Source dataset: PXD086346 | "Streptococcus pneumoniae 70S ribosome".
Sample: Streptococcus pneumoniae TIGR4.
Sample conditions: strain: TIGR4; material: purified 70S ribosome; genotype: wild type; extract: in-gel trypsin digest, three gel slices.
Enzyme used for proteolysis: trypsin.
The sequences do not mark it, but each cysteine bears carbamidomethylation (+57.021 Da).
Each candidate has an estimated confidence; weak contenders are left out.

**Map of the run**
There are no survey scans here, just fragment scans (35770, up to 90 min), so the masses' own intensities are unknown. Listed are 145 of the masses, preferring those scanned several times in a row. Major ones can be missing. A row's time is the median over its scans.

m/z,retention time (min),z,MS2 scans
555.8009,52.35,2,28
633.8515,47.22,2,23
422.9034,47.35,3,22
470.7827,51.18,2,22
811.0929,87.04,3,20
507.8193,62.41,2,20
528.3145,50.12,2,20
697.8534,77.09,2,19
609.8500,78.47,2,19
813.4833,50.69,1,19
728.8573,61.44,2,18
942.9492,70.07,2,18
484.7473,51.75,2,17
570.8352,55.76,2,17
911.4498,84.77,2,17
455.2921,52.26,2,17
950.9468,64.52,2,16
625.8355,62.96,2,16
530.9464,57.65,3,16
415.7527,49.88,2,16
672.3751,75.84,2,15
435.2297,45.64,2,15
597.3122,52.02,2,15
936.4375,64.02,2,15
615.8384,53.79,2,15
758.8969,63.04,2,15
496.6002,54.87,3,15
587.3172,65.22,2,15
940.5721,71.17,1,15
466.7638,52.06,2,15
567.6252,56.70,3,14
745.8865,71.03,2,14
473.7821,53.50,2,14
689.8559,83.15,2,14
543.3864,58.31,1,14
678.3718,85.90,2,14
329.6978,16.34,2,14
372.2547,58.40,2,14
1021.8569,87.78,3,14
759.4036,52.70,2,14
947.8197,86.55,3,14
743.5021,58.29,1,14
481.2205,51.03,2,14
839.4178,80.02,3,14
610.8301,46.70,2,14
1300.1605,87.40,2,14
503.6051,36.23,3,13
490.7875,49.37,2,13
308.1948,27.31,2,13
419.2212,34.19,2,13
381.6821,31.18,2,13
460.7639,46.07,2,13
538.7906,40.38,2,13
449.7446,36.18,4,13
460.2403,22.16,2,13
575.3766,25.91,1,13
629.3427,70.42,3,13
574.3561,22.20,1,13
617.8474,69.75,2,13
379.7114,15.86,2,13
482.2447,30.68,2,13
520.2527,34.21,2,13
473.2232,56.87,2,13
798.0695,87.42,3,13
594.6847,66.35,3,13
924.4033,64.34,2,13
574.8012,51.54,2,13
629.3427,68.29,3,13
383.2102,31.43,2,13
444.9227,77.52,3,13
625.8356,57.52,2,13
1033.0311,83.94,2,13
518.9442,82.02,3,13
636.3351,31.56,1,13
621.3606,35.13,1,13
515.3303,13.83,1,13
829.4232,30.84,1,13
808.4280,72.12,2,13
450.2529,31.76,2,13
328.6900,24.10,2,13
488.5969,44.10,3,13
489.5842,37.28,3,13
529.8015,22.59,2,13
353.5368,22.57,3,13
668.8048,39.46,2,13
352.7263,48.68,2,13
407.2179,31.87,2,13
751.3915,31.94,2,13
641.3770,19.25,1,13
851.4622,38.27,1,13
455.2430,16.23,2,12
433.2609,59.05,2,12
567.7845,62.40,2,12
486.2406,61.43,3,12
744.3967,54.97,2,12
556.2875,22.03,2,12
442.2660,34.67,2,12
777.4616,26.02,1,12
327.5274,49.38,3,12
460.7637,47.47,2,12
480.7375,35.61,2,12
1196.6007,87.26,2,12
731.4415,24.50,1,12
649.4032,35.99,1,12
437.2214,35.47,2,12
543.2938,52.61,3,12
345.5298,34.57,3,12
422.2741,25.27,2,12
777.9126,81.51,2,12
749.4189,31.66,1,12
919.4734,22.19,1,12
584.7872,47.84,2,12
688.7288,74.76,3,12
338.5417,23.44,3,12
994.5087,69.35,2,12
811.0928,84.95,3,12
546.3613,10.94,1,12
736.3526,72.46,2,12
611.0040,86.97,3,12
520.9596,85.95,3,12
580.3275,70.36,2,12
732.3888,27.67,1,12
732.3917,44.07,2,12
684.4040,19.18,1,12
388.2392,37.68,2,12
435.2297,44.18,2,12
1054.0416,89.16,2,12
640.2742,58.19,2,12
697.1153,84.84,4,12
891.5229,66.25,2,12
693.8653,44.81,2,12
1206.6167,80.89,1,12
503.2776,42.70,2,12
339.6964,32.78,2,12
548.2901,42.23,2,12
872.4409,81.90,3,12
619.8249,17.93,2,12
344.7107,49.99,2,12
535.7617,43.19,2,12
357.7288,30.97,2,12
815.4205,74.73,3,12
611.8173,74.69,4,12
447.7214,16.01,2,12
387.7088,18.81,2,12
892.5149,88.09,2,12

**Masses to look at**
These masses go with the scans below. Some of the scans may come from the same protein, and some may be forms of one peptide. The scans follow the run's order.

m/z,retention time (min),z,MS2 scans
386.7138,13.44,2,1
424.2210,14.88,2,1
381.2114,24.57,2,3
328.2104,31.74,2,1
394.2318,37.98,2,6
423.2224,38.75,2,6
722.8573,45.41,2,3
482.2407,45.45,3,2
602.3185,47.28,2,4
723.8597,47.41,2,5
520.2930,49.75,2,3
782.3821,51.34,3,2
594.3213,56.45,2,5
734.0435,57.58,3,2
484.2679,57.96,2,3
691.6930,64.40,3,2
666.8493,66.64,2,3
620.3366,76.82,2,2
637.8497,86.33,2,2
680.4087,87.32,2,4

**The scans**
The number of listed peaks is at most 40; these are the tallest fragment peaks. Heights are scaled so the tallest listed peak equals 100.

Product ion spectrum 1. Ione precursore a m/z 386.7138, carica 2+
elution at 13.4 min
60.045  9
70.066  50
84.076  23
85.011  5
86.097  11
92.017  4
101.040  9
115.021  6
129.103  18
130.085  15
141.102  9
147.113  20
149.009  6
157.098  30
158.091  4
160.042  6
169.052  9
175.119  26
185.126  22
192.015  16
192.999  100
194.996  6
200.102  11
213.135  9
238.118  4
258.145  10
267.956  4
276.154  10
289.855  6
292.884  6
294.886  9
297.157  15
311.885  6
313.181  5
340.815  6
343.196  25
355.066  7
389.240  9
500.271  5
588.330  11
Labelled peaks: 147.113: y1 | 276.154: y2 | 389.240: y3 | 588.330: y5 | 343.196: y6(2+) | 129.103: y1-18 | 130.085: y1-17 | 258.145: y2-18 | 500.271: y4-17 | 238.118: b3-18 | 60.045: a1 | 157.098: a2 | 70.066: imm P | 86.097: imm L/I
Likeliest peptide: SPAQIEK (98%)
From: Acetoin dehydrogenase complex, E2 component, dihydrolipoamide acetyltransferase (SP_1162, A0A0H2UQ85)

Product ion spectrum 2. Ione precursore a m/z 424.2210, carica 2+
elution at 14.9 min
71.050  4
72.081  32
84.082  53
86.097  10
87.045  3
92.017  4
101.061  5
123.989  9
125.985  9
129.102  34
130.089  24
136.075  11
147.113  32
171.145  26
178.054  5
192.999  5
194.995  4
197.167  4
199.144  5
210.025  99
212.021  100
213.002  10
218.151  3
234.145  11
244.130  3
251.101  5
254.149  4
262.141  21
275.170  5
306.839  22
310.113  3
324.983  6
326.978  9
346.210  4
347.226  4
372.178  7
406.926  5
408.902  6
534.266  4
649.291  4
Labelled peaks: 147.113: y1 | 218.151: y2 | 275.170: y3 | 346.210: y4 | 534.266: y6 | 649.291: y7 | 199.144: b2 | 129.102: y1-18 | 72.081: imm V | 84.082: imm K-17
Likeliest peptide: VVDGMAGAK (90%)
From: Acetoin dehydrogenase complex, E2 component, dihydrolipoamide acetyltransferase (SP_1162, A0A0H2UQ85)

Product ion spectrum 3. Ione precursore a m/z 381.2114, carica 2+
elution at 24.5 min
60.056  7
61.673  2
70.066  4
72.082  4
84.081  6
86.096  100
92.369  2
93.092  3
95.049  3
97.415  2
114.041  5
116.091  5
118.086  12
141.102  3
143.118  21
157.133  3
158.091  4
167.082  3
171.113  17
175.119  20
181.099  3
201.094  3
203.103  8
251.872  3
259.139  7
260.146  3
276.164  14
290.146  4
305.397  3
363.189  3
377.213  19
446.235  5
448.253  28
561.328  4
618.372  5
Labelled peaks: 175.119: y1 | 276.164: y2 | 377.213: y3 | 171.113: b2 | 158.091: y1-17 | 259.139: y2-17 | 143.118: a2 | 72.082: imm V
Likeliest peptide: VADVTTR (90%)
From: Penicillin-binding protein 2x (pbp2x, A0A221ZTY4)

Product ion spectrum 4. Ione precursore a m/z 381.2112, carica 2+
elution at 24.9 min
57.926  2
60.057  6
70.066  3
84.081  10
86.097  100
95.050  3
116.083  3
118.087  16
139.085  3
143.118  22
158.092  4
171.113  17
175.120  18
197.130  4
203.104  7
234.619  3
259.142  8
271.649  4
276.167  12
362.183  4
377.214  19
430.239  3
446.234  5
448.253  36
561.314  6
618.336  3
Same precursor as scan 3 and at about the same time. Recurring here: that scan's b2, y1, y2 and y3.
Labelled peaks: 175.120: y1 | 276.167: y2 | 377.214: y3 | 171.113: b2 | 158.092: y1-17 | 259.142: y2-17 | 143.118: a2
Likeliest peptide: VADVTTR (95%)
From: Penicillin-binding protein 2x (pbp2x, A0A221ZTY4)

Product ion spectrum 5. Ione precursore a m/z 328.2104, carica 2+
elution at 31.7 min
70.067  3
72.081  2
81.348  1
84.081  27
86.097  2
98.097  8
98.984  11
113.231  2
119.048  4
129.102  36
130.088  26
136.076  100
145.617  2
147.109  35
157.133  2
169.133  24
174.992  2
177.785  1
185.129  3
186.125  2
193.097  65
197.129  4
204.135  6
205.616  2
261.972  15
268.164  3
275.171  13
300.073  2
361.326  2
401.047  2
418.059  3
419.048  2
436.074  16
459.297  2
Labelled peaks: 204.135: y2 | 275.171: y3 | 268.164: b3 | 129.102: y1-18 | 130.088: y1-17 | 186.125: y2-18 | 70.067: imm P | 84.081: imm K-17 | 86.097: imm L/I
Likeliest peptide: IGPLAGK (35%); else anything else (65%)
From: Argininosuccinate lyase (argH, Q8DRI4), if the peptide is right

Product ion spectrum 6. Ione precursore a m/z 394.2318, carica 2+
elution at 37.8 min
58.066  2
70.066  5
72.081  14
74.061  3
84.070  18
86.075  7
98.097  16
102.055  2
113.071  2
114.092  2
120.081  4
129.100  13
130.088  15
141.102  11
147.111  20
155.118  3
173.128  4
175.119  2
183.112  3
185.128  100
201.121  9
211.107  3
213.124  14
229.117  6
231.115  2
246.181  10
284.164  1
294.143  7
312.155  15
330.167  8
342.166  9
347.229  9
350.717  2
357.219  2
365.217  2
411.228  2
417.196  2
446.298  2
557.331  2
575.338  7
Labelled peaks: nothing assigned
Likeliest peptide: no reliable match

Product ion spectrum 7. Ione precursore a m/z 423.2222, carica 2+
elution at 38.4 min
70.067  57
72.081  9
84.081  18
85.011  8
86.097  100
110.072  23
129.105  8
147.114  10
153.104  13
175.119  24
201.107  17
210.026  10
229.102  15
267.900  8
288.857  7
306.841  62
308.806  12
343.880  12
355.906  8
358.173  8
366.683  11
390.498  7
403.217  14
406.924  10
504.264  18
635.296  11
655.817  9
Labelled peaks: 175.119: y1 | 403.217: y3 | 504.264: y4 | 635.296: y5 | 366.683: y6(2+) | 358.173: y6-17(2+) | 201.107: PM-28 internal | 229.102: PM internal | 70.067: imm P | 86.097: imm L/I
Likeliest peptide: IPMTPMR (98%)
From: Acetoin dehydrogenase complex, E2 component, dihydrolipoamide acetyltransferase (SP_1162, A0A0H2UQ85)

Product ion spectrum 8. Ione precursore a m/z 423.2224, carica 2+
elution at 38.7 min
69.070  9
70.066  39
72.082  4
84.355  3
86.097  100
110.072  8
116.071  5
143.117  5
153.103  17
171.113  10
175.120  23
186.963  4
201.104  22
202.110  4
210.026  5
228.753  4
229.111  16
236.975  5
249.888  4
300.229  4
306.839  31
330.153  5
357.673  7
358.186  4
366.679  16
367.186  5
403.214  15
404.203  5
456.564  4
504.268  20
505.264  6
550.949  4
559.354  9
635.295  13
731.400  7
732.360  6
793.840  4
The same precursor as scan 7 and at about the same time. Recurring here: that scan's y1, y3, y4, y5 and y6(2+).
Labelled peaks: 175.120: y1 | 403.214: y3 | 504.268: y4 | 635.295: y5 | 732.360: y6 | 366.679: y6(2+) | 357.673: y6-18(2+) | 70.066: imm P | 86.097: imm L/I
Likeliest peptide: IPMTPMR (99%)
From: Acetoin dehydrogenase complex, E2 component, dihydrolipoamide acetyltransferase (SP_1162, A0A0H2UQ85)

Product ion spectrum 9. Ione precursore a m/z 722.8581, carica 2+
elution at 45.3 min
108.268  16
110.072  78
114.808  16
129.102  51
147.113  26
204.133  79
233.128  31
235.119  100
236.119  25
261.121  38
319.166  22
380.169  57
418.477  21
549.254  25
Labelled peaks: 147.113: y1 | 204.133: y2 | 319.166: y3 | 549.254: y5 | 235.119: b2 | 129.102: y1-18 | 380.169: b3-18 | 233.128: PY-28 internal | 261.121: PY internal | 110.072: imm H
Likeliest peptide: HPYINASLTEDGK (90%)
From: Acetoin dehydrogenase complex, E2 component, dihydrolipoamide acetyltransferase (SP_1162, A0A0H2UQ85)

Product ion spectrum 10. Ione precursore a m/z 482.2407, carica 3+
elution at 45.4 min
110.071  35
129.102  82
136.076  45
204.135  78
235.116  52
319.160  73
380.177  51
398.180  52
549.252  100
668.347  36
Same neutral mass as scan 9, in a different charge state and at about the same time. Shared peaks include that scan's b2, y2, y3 and y5.
Labelled peaks: 204.135: y2 | 319.160: y3 | 549.252: y5 | 235.116: b2 | 398.180: b3 | 129.102: y1-18 | 380.177: b3-18 | 110.071: imm H | 136.076: imm Y
Likeliest peptide: HPYINASLTEDGK (90%)
From: Acetoin dehydrogenase complex, E2 component, dihydrolipoamide acetyltransferase (SP_1162, A0A0H2UQ85)

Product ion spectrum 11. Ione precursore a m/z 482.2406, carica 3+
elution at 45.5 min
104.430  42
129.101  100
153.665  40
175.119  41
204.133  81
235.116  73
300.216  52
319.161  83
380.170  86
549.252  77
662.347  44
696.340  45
Same precursor as scan 10 and at about the same time. Shared peaks include that scan's b2, y2, y3 and y5.
Labelled peaks: 204.133: y2 | 319.161: y3 | 549.252: y5 | 662.347: y6 | 235.116: b2 | 696.340: b6 | 129.101: y1-18 | 380.170: b3-18
Likeliest peptide: HPYINASLTEDGK (99%)
From: Acetoin dehydrogenase complex, E2 component, dihydrolipoamide acetyltransferase (SP_1162, A0A0H2UQ85)

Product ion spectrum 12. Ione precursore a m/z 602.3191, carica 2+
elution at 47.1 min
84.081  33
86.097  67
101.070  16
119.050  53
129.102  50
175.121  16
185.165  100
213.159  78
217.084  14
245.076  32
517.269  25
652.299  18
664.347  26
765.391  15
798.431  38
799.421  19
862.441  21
Labelled peaks: 652.299: y6 | 765.391: y7 | 862.441: y8 | 213.159: b2 | 129.102: y1-18 | 798.431: y8-64 | 185.165: a2 | 84.081: imm K-17 | 86.097: imm L/I
Likeliest peptide: VLEPIM(+15.99)EATGK (90%)
From: Acetoin dehydrogenase complex, E2 component, dihydrolipoamide acetyltransferase (SP_1162, A0A0H2UQ85)

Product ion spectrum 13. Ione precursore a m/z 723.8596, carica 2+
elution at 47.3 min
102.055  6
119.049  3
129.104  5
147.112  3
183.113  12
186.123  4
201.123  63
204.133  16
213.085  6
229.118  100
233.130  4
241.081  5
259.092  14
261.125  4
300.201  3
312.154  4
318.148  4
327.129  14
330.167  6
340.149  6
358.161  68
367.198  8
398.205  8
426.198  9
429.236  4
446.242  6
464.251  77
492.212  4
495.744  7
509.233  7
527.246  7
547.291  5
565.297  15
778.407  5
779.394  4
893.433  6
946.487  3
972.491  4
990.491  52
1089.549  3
Labelled peaks: 147.112: y1 | 204.133: y2 | 367.198: y3 | 464.251: y4 | 565.297: y5 | 778.407: y7 | 893.433: y8 | 990.491: y9 | 495.744: y9(2+) | 1089.549: y10 | 229.118: b2 | 358.161: b3 | 129.104: y1-18 | 186.123: y2-18 | 446.242: y4-18 | 547.291: y5-18 | 972.491: y9-18 | 340.149: b3-18 | 201.123: a2 | 330.167: a3 | 213.085: PD internal | 233.130: PY-28 internal | 241.081: EE-18 internal | 259.092: EE internal | 261.125: PY internal | 312.154: VPD internal | 327.129: PDN internal | 426.198: VPDN internal | 527.246: PDNVT internal | 102.055: imm E
Likeliest peptide: VEEVPDNVTPYGK (99%)
From: Acetoin dehydrogenase complex, E2 component, dihydrolipoamide acetyltransferase (SP_1162, A0A0H2UQ85)

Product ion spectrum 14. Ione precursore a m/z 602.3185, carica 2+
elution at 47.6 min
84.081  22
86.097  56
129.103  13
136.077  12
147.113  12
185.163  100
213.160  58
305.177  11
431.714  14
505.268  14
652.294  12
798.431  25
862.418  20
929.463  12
Labelled peaks: 147.113: y1 | 305.177: y3 | 505.268: y5 | 652.294: y6 | 862.418: y8 | 431.714: y8(2+) | 213.160: b2 | 129.103: y1-18 | 798.431: y8-64 | 185.163: a2 | 84.081: imm K-17 | 86.097: imm L/I
Likeliest peptide: VLEPIM(+15.99)EATGK (99%)
From: Acetoin dehydrogenase complex, E2 component, dihydrolipoamide acetyltransferase (SP_1162, A0A0H2UQ85)

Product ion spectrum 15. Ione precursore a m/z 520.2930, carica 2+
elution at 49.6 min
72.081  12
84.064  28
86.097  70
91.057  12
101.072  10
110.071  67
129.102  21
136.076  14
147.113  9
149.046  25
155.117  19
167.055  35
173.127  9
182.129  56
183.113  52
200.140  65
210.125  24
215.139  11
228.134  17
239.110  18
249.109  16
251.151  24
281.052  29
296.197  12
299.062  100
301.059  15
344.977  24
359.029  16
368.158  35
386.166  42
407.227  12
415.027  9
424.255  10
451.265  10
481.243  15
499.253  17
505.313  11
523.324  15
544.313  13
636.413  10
Labelled peaks: 249.109: y2 | 386.166: y3 | 499.253: y4 | 228.134: b2 | 368.158: y3-18 | 481.243: y4-18 | 210.125: b2-18 | 424.255: b4-18 | 523.324: b5-18 | 636.413: b6-18 | 101.072: a1 | 200.140: a2 | 215.139: LT internal | 251.151: IH internal | 451.265: TVIH internal | 72.081: imm V | 86.097: imm L/I | 110.071: imm H
Likeliest peptide: QVLTVIHTE (98%)
From: Sensor histidine kinase BlpH (blpH, A0A0H2UNS8)

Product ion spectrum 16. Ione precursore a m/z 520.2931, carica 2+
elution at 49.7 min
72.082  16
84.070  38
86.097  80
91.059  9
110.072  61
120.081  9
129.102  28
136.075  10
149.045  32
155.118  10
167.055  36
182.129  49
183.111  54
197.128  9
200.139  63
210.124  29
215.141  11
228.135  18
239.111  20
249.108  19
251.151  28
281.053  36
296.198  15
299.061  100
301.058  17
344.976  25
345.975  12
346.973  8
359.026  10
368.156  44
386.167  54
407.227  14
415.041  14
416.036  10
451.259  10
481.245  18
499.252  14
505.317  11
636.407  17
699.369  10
Same precursor as scan 15 and at about the same time. Shared peaks include scan 15's b2, y2, y3 and y4.
Labelled peaks: 249.108: y2 | 386.167: y3 | 499.252: y4 | 699.369: y6 | 228.135: b2 | 368.156: y3-18 | 481.245: y4-18 | 210.124: b2-18 | 636.407: b6-18 | 200.139: a2 | 197.128: LT-18 internal | 215.141: LT internal | 251.151: IH internal | 72.082: imm V | 86.097: imm L/I | 110.072: imm H
Likeliest peptide: QVLTVIHTE (99%)
From: Sensor histidine kinase BlpH (blpH, A0A0H2UNS8)

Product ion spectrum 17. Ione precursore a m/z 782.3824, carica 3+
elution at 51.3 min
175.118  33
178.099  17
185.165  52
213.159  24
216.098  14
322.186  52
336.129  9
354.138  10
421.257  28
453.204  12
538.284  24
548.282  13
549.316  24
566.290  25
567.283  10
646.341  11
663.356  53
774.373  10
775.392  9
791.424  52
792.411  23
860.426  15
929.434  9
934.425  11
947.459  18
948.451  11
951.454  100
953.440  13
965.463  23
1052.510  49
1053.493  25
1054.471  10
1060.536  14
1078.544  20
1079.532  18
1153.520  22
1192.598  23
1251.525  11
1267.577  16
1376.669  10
Labelled peaks: 175.118: y1 | 322.186: y2 | 421.257: y3 | 549.316: y4 | 791.424: y6 | 951.454: y7 | 1052.510: y8 | 1153.520: y9 | 1267.577: y10 | 213.159: b2 | 566.290: b5 | 663.356: b6 | 965.463: b9 | 1078.544: b10 | 1192.598: b11 | 646.341: y5-17 | 934.425: y7-17 | 548.282: b5-18 | 860.426: b8-18 | 947.459: b9-18 | 948.451: b9-17 | 1060.536: b10-18 | 1376.669: b13-18 | 185.165: a2 | 216.098: NT internal | 336.129: ESH-18 internal | 354.138: ESH internal
Likeliest peptide: IVESHPNTSLNTTCQNQVFR (99%)
From: Sensor histidine kinase BlpH (blpH, A0A0H2UNS8)

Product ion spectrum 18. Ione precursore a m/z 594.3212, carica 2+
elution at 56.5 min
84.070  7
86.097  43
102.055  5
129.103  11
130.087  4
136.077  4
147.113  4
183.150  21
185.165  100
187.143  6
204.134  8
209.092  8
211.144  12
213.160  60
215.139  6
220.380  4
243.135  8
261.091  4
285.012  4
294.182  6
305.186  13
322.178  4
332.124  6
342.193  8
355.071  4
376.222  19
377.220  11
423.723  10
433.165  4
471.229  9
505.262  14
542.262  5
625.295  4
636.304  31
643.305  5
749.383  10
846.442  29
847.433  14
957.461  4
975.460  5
Against scan 14, the neutral mass is about 15.99 Da lighter. The peaks in common include that scan's b2, y1, y3 and y5. Moved by the same mass, divided by the ion's charge: that scan's y6 to 636.304, y8 to 846.442, y8(2+) to 423.723.
Labelled peaks: 147.113: y1 | 204.134: y2 | 305.186: y3 | 376.222: y4 | 505.262: y5 | 636.304: y6 | 749.383: y7 | 846.442: y8 | 423.723: y8(2+) | 213.160: b2 | 129.103: y1-18 | 130.087: y1-17 | 957.461: y9-18 | 185.165: a2 | 183.150: PI-28 internal | 211.144: PI internal | 215.139: LE-28 internal | 243.135: LE internal | 261.091: ME internal | 471.229: EPIM internal | 542.262: PIMEA internal | 86.097: imm L/I | 102.055: imm E
Likeliest peptide: VLEPIMEATGK (99%)
From: Acetoin dehydrogenase complex, E2 component, dihydrolipoamide acetyltransferase (SP_1162, A0A0H2UQ85)

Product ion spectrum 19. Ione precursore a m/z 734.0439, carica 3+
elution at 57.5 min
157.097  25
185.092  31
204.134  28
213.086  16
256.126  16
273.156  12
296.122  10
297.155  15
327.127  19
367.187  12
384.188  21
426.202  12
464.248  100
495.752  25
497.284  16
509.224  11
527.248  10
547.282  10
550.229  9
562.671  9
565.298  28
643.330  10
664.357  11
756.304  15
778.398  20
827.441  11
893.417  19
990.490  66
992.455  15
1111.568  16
Against scan 13, this peptide measures about 753.41 Da heavier. Recurring here: scan 13's y2, y4, y5, y7, y9 and y9(2+). Moved by the same mass: that scan's b3 to 1111.568 (b10 here).
Labelled peaks: 204.134: y2 | 464.248: y4 | 565.298: y5 | 664.357: y6 | 778.398: y7 | 990.490: y9 | 495.752: y9(2+) | 185.092: b2 | 256.126: b3 | 384.188: b4 | 1111.568: b10 | 547.282: y5-18 | 157.097: a2 | 213.086: PD internal | 297.155: PAQ internal | 327.127: PDN internal | 527.248: PDNVT internal
Likeliest peptide: SPAQIEKVEEVPDNVTPYGK (99%)
From: Acetoin dehydrogenase complex, E2 component, dihydrolipoamide acetyltransferase (SP_1162, A0A0H2UQ85)

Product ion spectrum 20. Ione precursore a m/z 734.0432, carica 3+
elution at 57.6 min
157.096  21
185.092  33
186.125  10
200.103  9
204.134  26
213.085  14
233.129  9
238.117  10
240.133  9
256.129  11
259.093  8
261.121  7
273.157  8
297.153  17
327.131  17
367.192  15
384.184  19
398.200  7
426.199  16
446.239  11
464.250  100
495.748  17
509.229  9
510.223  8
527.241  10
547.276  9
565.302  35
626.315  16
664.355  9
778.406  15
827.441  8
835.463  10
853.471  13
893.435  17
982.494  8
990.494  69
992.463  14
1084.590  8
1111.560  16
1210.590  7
The same precursor as scan 19 and at about the same time. Recurring here: scan 19's b4, b10, y2, y4, y5, y7, y9 and y9(2+).
Labelled peaks: 204.134: y2 | 367.192: y3 | 464.250: y4 | 565.302: y5 | 778.406: y7 | 893.435: y8 | 990.494: y9 | 495.748: y9(2+) | 185.092: b2 | 256.129: b3 | 384.184: b4 | 626.315: b6 | 853.471: b8 | 1111.560: b10 | 186.125: y2-18 | 446.239: y4-18 | 238.117: b3-18 | 835.463: b8-18 | 547.276: b10-18(2+) | 157.096: a2 | 200.103: AQ internal | 213.085: PD internal | 233.129: PY-28 internal | 259.093: EE internal | 261.121: PY internal | 297.153: PAQ internal | 327.131: PDN internal | 426.199: VPDN internal | 527.241: PDNVT internal
Likeliest peptide: SPAQIEKVEEVPDNVTPYGK (99%)
From: Acetoin dehydrogenase complex, E2 component, dihydrolipoamide acetyltransferase (SP_1162, A0A0H2UQ85)

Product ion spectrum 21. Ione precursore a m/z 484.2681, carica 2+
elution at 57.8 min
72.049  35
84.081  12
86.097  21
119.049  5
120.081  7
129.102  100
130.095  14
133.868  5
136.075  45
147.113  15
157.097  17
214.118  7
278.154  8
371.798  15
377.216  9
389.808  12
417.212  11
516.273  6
Labelled peaks: 147.113: y1 | 278.154: y2 | 157.097: b2 | 214.118: b3 | 129.102: a2 | 84.081: imm K-17 | 86.097: imm L/I | 136.075: imm Y
Likeliest peptide: GVGLYTVMK (99%)
From: Sensor histidine kinase BlpH (blpH, A0A0H2UNS8)

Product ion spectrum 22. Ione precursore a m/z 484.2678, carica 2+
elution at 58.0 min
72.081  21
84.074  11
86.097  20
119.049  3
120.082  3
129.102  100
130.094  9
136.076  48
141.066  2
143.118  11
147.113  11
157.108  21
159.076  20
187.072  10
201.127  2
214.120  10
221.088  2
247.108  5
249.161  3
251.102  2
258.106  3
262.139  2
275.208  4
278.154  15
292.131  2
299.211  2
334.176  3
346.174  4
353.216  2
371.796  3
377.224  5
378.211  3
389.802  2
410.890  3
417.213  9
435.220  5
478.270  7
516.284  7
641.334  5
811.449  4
Same precursor as scan 21 and at about the same time. Shared peaks include scan 21's b3, y1 and y2.
Labelled peaks: 147.113: y1 | 278.154: y2 | 377.224: y3 | 478.270: y4 | 641.334: y5 | 811.449: y7 | 214.120: b3 | 129.102: a2 | 334.176: GLY internal | 72.081: imm V | 86.097: imm L/I | 136.076: imm Y
Likeliest peptide: GVGLYTVMK (99%)
From: Sensor histidine kinase BlpH (blpH, A0A0H2UNS8)

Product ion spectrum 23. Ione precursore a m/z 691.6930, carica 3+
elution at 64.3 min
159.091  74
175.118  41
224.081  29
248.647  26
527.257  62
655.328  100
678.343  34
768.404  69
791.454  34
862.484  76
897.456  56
Labelled peaks: 175.118: y1 | 655.328: y6 | 768.404: y7 | 897.456: y8 | 791.454: b7 | 862.484: b8 | 159.091: imm W
Likeliest peptide: IALEHNIAWQEIQGTGHR (90%)
From: Acetoin dehydrogenase complex, E2 component, dihydrolipoamide acetyltransferase (SP_1162, A0A0H2UQ85)

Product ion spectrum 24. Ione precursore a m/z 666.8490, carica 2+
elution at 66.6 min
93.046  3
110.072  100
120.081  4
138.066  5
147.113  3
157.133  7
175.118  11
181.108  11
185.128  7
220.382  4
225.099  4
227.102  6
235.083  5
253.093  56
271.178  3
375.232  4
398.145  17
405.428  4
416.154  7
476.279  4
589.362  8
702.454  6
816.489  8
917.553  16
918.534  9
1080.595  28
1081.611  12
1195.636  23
Labelled peaks: 175.118: y1 | 375.232: y3 | 476.279: y4 | 589.362: y5 | 702.454: y6 | 816.489: y7 | 1080.595: y9 | 1195.636: y10 | 253.093: b2 | 416.154: b3 | 271.178: y2-17 | 235.083: b2-18 | 398.145: b3-18 | 225.099: a2 | 110.072: imm H
Likeliest peptide: HDYTNLLTSLR (99%)
From: Sensor histidine kinase BlpH (blpH, A0A0H2UNS8)

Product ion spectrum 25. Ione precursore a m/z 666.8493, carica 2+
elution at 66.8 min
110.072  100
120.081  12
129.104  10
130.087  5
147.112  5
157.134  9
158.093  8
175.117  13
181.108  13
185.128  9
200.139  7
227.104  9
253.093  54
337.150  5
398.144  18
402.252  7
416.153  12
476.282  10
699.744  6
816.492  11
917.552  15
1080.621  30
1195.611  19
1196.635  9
Same precursor as scan 24 and at about the same time. Recurring here: scan 24's b2, b3, y1, y4, y7 and y10.
Labelled peaks: 175.117: y1 | 476.282: y4 | 816.492: y7 | 917.552: y8 | 1080.621: y9 | 1195.611: y10 | 253.093: b2 | 416.153: b3 | 158.093: y1-17 | 398.144: b3-18 | 110.072: imm H
Likeliest peptide: HDYTNLLTSLR (99%)
From: Sensor histidine kinase BlpH (blpH, A0A0H2UNS8)

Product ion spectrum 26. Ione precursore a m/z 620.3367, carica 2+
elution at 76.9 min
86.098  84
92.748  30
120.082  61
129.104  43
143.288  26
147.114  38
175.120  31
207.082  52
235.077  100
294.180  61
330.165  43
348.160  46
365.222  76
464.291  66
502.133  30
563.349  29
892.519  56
Labelled peaks: 147.114: y1 | 294.180: y2 | 365.222: y3 | 464.291: y4 | 892.519: y8 | 235.077: b2 | 348.160: b3 | 129.104: y1-18 | 207.082: a2 | 86.098: imm L/I | 120.082: imm F
Likeliest peptide: M(+15.99)SLSELVVAFK (99%)
From: Acetoin dehydrogenase complex, E2 component, dihydrolipoamide acetyltransferase (SP_1162, A0A0H2UQ85)

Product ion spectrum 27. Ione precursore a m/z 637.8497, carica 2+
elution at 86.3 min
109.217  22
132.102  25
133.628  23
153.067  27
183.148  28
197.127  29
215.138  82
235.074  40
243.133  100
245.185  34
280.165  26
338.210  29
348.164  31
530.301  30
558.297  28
Labelled peaks: 132.102: y1 | 245.185: y2 | 243.133: b2 | 338.210: b3-18 | 215.138: a2 | 235.074: SM(+15.99) internal | 558.297: PISM(+15.99)L internal
Likeliest peptide: ELIETPISM(+15.99)LI (90%)
From: Acetoin dehydrogenase complex, E2 component, dihydrolipoamide acetyltransferase (SP_1162, A0A0H2UQ85)

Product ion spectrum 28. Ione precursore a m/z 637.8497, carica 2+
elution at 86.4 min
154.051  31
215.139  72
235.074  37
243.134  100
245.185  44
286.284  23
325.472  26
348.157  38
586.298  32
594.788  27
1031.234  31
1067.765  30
Labelled peaks: 245.185: y2 | 243.134: b2 | 586.298: b5 | 215.139: a2 | 235.074: SM(+15.99) internal | 348.157: ISM(+15.99) internal
Likeliest peptide: ELIETPISM(+15.99)LI (90%)
From: Acetoin dehydrogenase complex, E2 component, dihydrolipoamide acetyltransferase (SP_1162, A0A0H2UQ85)

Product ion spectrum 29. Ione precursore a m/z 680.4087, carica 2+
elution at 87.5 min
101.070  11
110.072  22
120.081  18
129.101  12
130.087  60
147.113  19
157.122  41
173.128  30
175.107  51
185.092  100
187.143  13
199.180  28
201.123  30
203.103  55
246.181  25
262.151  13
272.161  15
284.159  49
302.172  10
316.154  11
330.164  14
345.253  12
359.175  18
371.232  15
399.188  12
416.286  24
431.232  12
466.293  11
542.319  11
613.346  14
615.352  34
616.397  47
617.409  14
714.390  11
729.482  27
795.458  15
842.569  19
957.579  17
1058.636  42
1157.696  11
Labelled peaks: 147.113: y1 | 246.181: y2 | 345.253: y3 | 416.286: y4 | 616.397: y6 | 729.482: y7 | 842.569: y8 | 957.579: y9 | 1058.636: y10 | 1157.696: y11 | 203.103: b2 | 302.172: b3 | 129.101: y1-18 | 130.087: y1-17 | 185.092: b2-18 | 284.159: b3-18 | 175.107: a2 | 173.128: TV-28 internal | 201.123: TV internal | 272.161: SLA internal | 330.164: TDL internal
Likeliest peptide: TTVTDLLSLAVVK (99%)
From: Acetoin dehydrogenase complex, E2 component, dihydrolipoamide acetyltransferase (SP_1162, A0A0H2UQ85)

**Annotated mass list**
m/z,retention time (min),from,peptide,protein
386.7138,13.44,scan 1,SPAQIEK,"Acetoin dehydrogenase complex, E2 component, dihydrolipoamide acetyltransferase (A0A0H2UQ85)"
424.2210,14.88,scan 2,VVDGMAGAK,"Acetoin dehydrogenase complex, E2 component, dihydrolipoamide acetyltransferase (A0A0H2UQ85)"
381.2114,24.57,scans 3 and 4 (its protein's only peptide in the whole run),VADVTTR,pbp2x (rests on one peptide)
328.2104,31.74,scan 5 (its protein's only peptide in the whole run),IGPLAGK (only a guess),"argH, if the peptide is right (rests on one peptide)"
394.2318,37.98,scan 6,not assigned,-
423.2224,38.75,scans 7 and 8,IPMTPMR,"Acetoin dehydrogenase complex, E2 component, dihydrolipoamide acetyltransferase (A0A0H2UQ85)"
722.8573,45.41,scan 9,HPYINASLTEDGK,"Acetoin dehydrogenase complex, E2 component, dihydrolipoamide acetyltransferase (A0A0H2UQ85)"
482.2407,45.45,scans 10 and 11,HPYINASLTEDGK,"Acetoin dehydrogenase complex, E2 component, dihydrolipoamide acetyltransferase (A0A0H2UQ85)"
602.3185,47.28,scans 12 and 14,VLEPIM(+15.99)EATGK,"Acetoin dehydrogenase complex, E2 component, dihydrolipoamide acetyltransferase (A0A0H2UQ85)"
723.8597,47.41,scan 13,VEEVPDNVTPYGK,"Acetoin dehydrogenase complex, E2 component, dihydrolipoamide acetyltransferase (A0A0H2UQ85)"
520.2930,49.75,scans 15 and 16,QVLTVIHTE,blpH
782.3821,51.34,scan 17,IVESHPNTSLNTTCQNQVFR,blpH
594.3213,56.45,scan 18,VLEPIMEATGK,"Acetoin dehydrogenase complex, E2 component, dihydrolipoamide acetyltransferase (A0A0H2UQ85)"
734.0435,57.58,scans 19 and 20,SPAQIEKVEEVPDNVTPYGK,"Acetoin dehydrogenase complex, E2 component, dihydrolipoamide acetyltransferase (A0A0H2UQ85)"
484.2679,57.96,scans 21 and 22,GVGLYTVMK,blpH
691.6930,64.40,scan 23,IALEHNIAWQEIQGTGHR,"Acetoin dehydrogenase complex, E2 component, dihydrolipoamide acetyltransferase (A0A0H2UQ85)"
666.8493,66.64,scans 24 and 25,HDYTNLLTSLR,blpH
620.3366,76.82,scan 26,M(+15.99)SLSELVVAFK,"Acetoin dehydrogenase complex, E2 component, dihydrolipoamide acetyltransferase (A0A0H2UQ85)"
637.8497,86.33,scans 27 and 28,ELIETPISM(+15.99)LI,"Acetoin dehydrogenase complex, E2 component, dihydrolipoamide acetyltransferase (A0A0H2UQ85)"
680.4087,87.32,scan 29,TTVTDLLSLAVVK,"Acetoin dehydrogenase complex, E2 component, dihydrolipoamide acetyltransferase (A0A0H2UQ85)"

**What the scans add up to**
- Scans 1, 2, 7, 8, 9, 10, 11, 12, 13, 14, 18, 19, 20, 23, 26, 27, 28 and 29: 11 peptides of Acetoin dehydrogenase complex, E2 component, dihydrolipoamide acetyltransferase (SP_1162, A0A0H2UQ85). These scans cover residues 58-75, 98-117, 121-127, 162-172, 174-186, 191-203, 234-244, 322-330 and 337-347 of its 347 residues.
- Scans 15, 16, 17, 21, 22, 24 and 25: 4 peptides of Sensor histidine kinase BlpH (blpH, A0A0H2UNS8). These scans cover residues 254-264 and 409-446 of its 446 residues.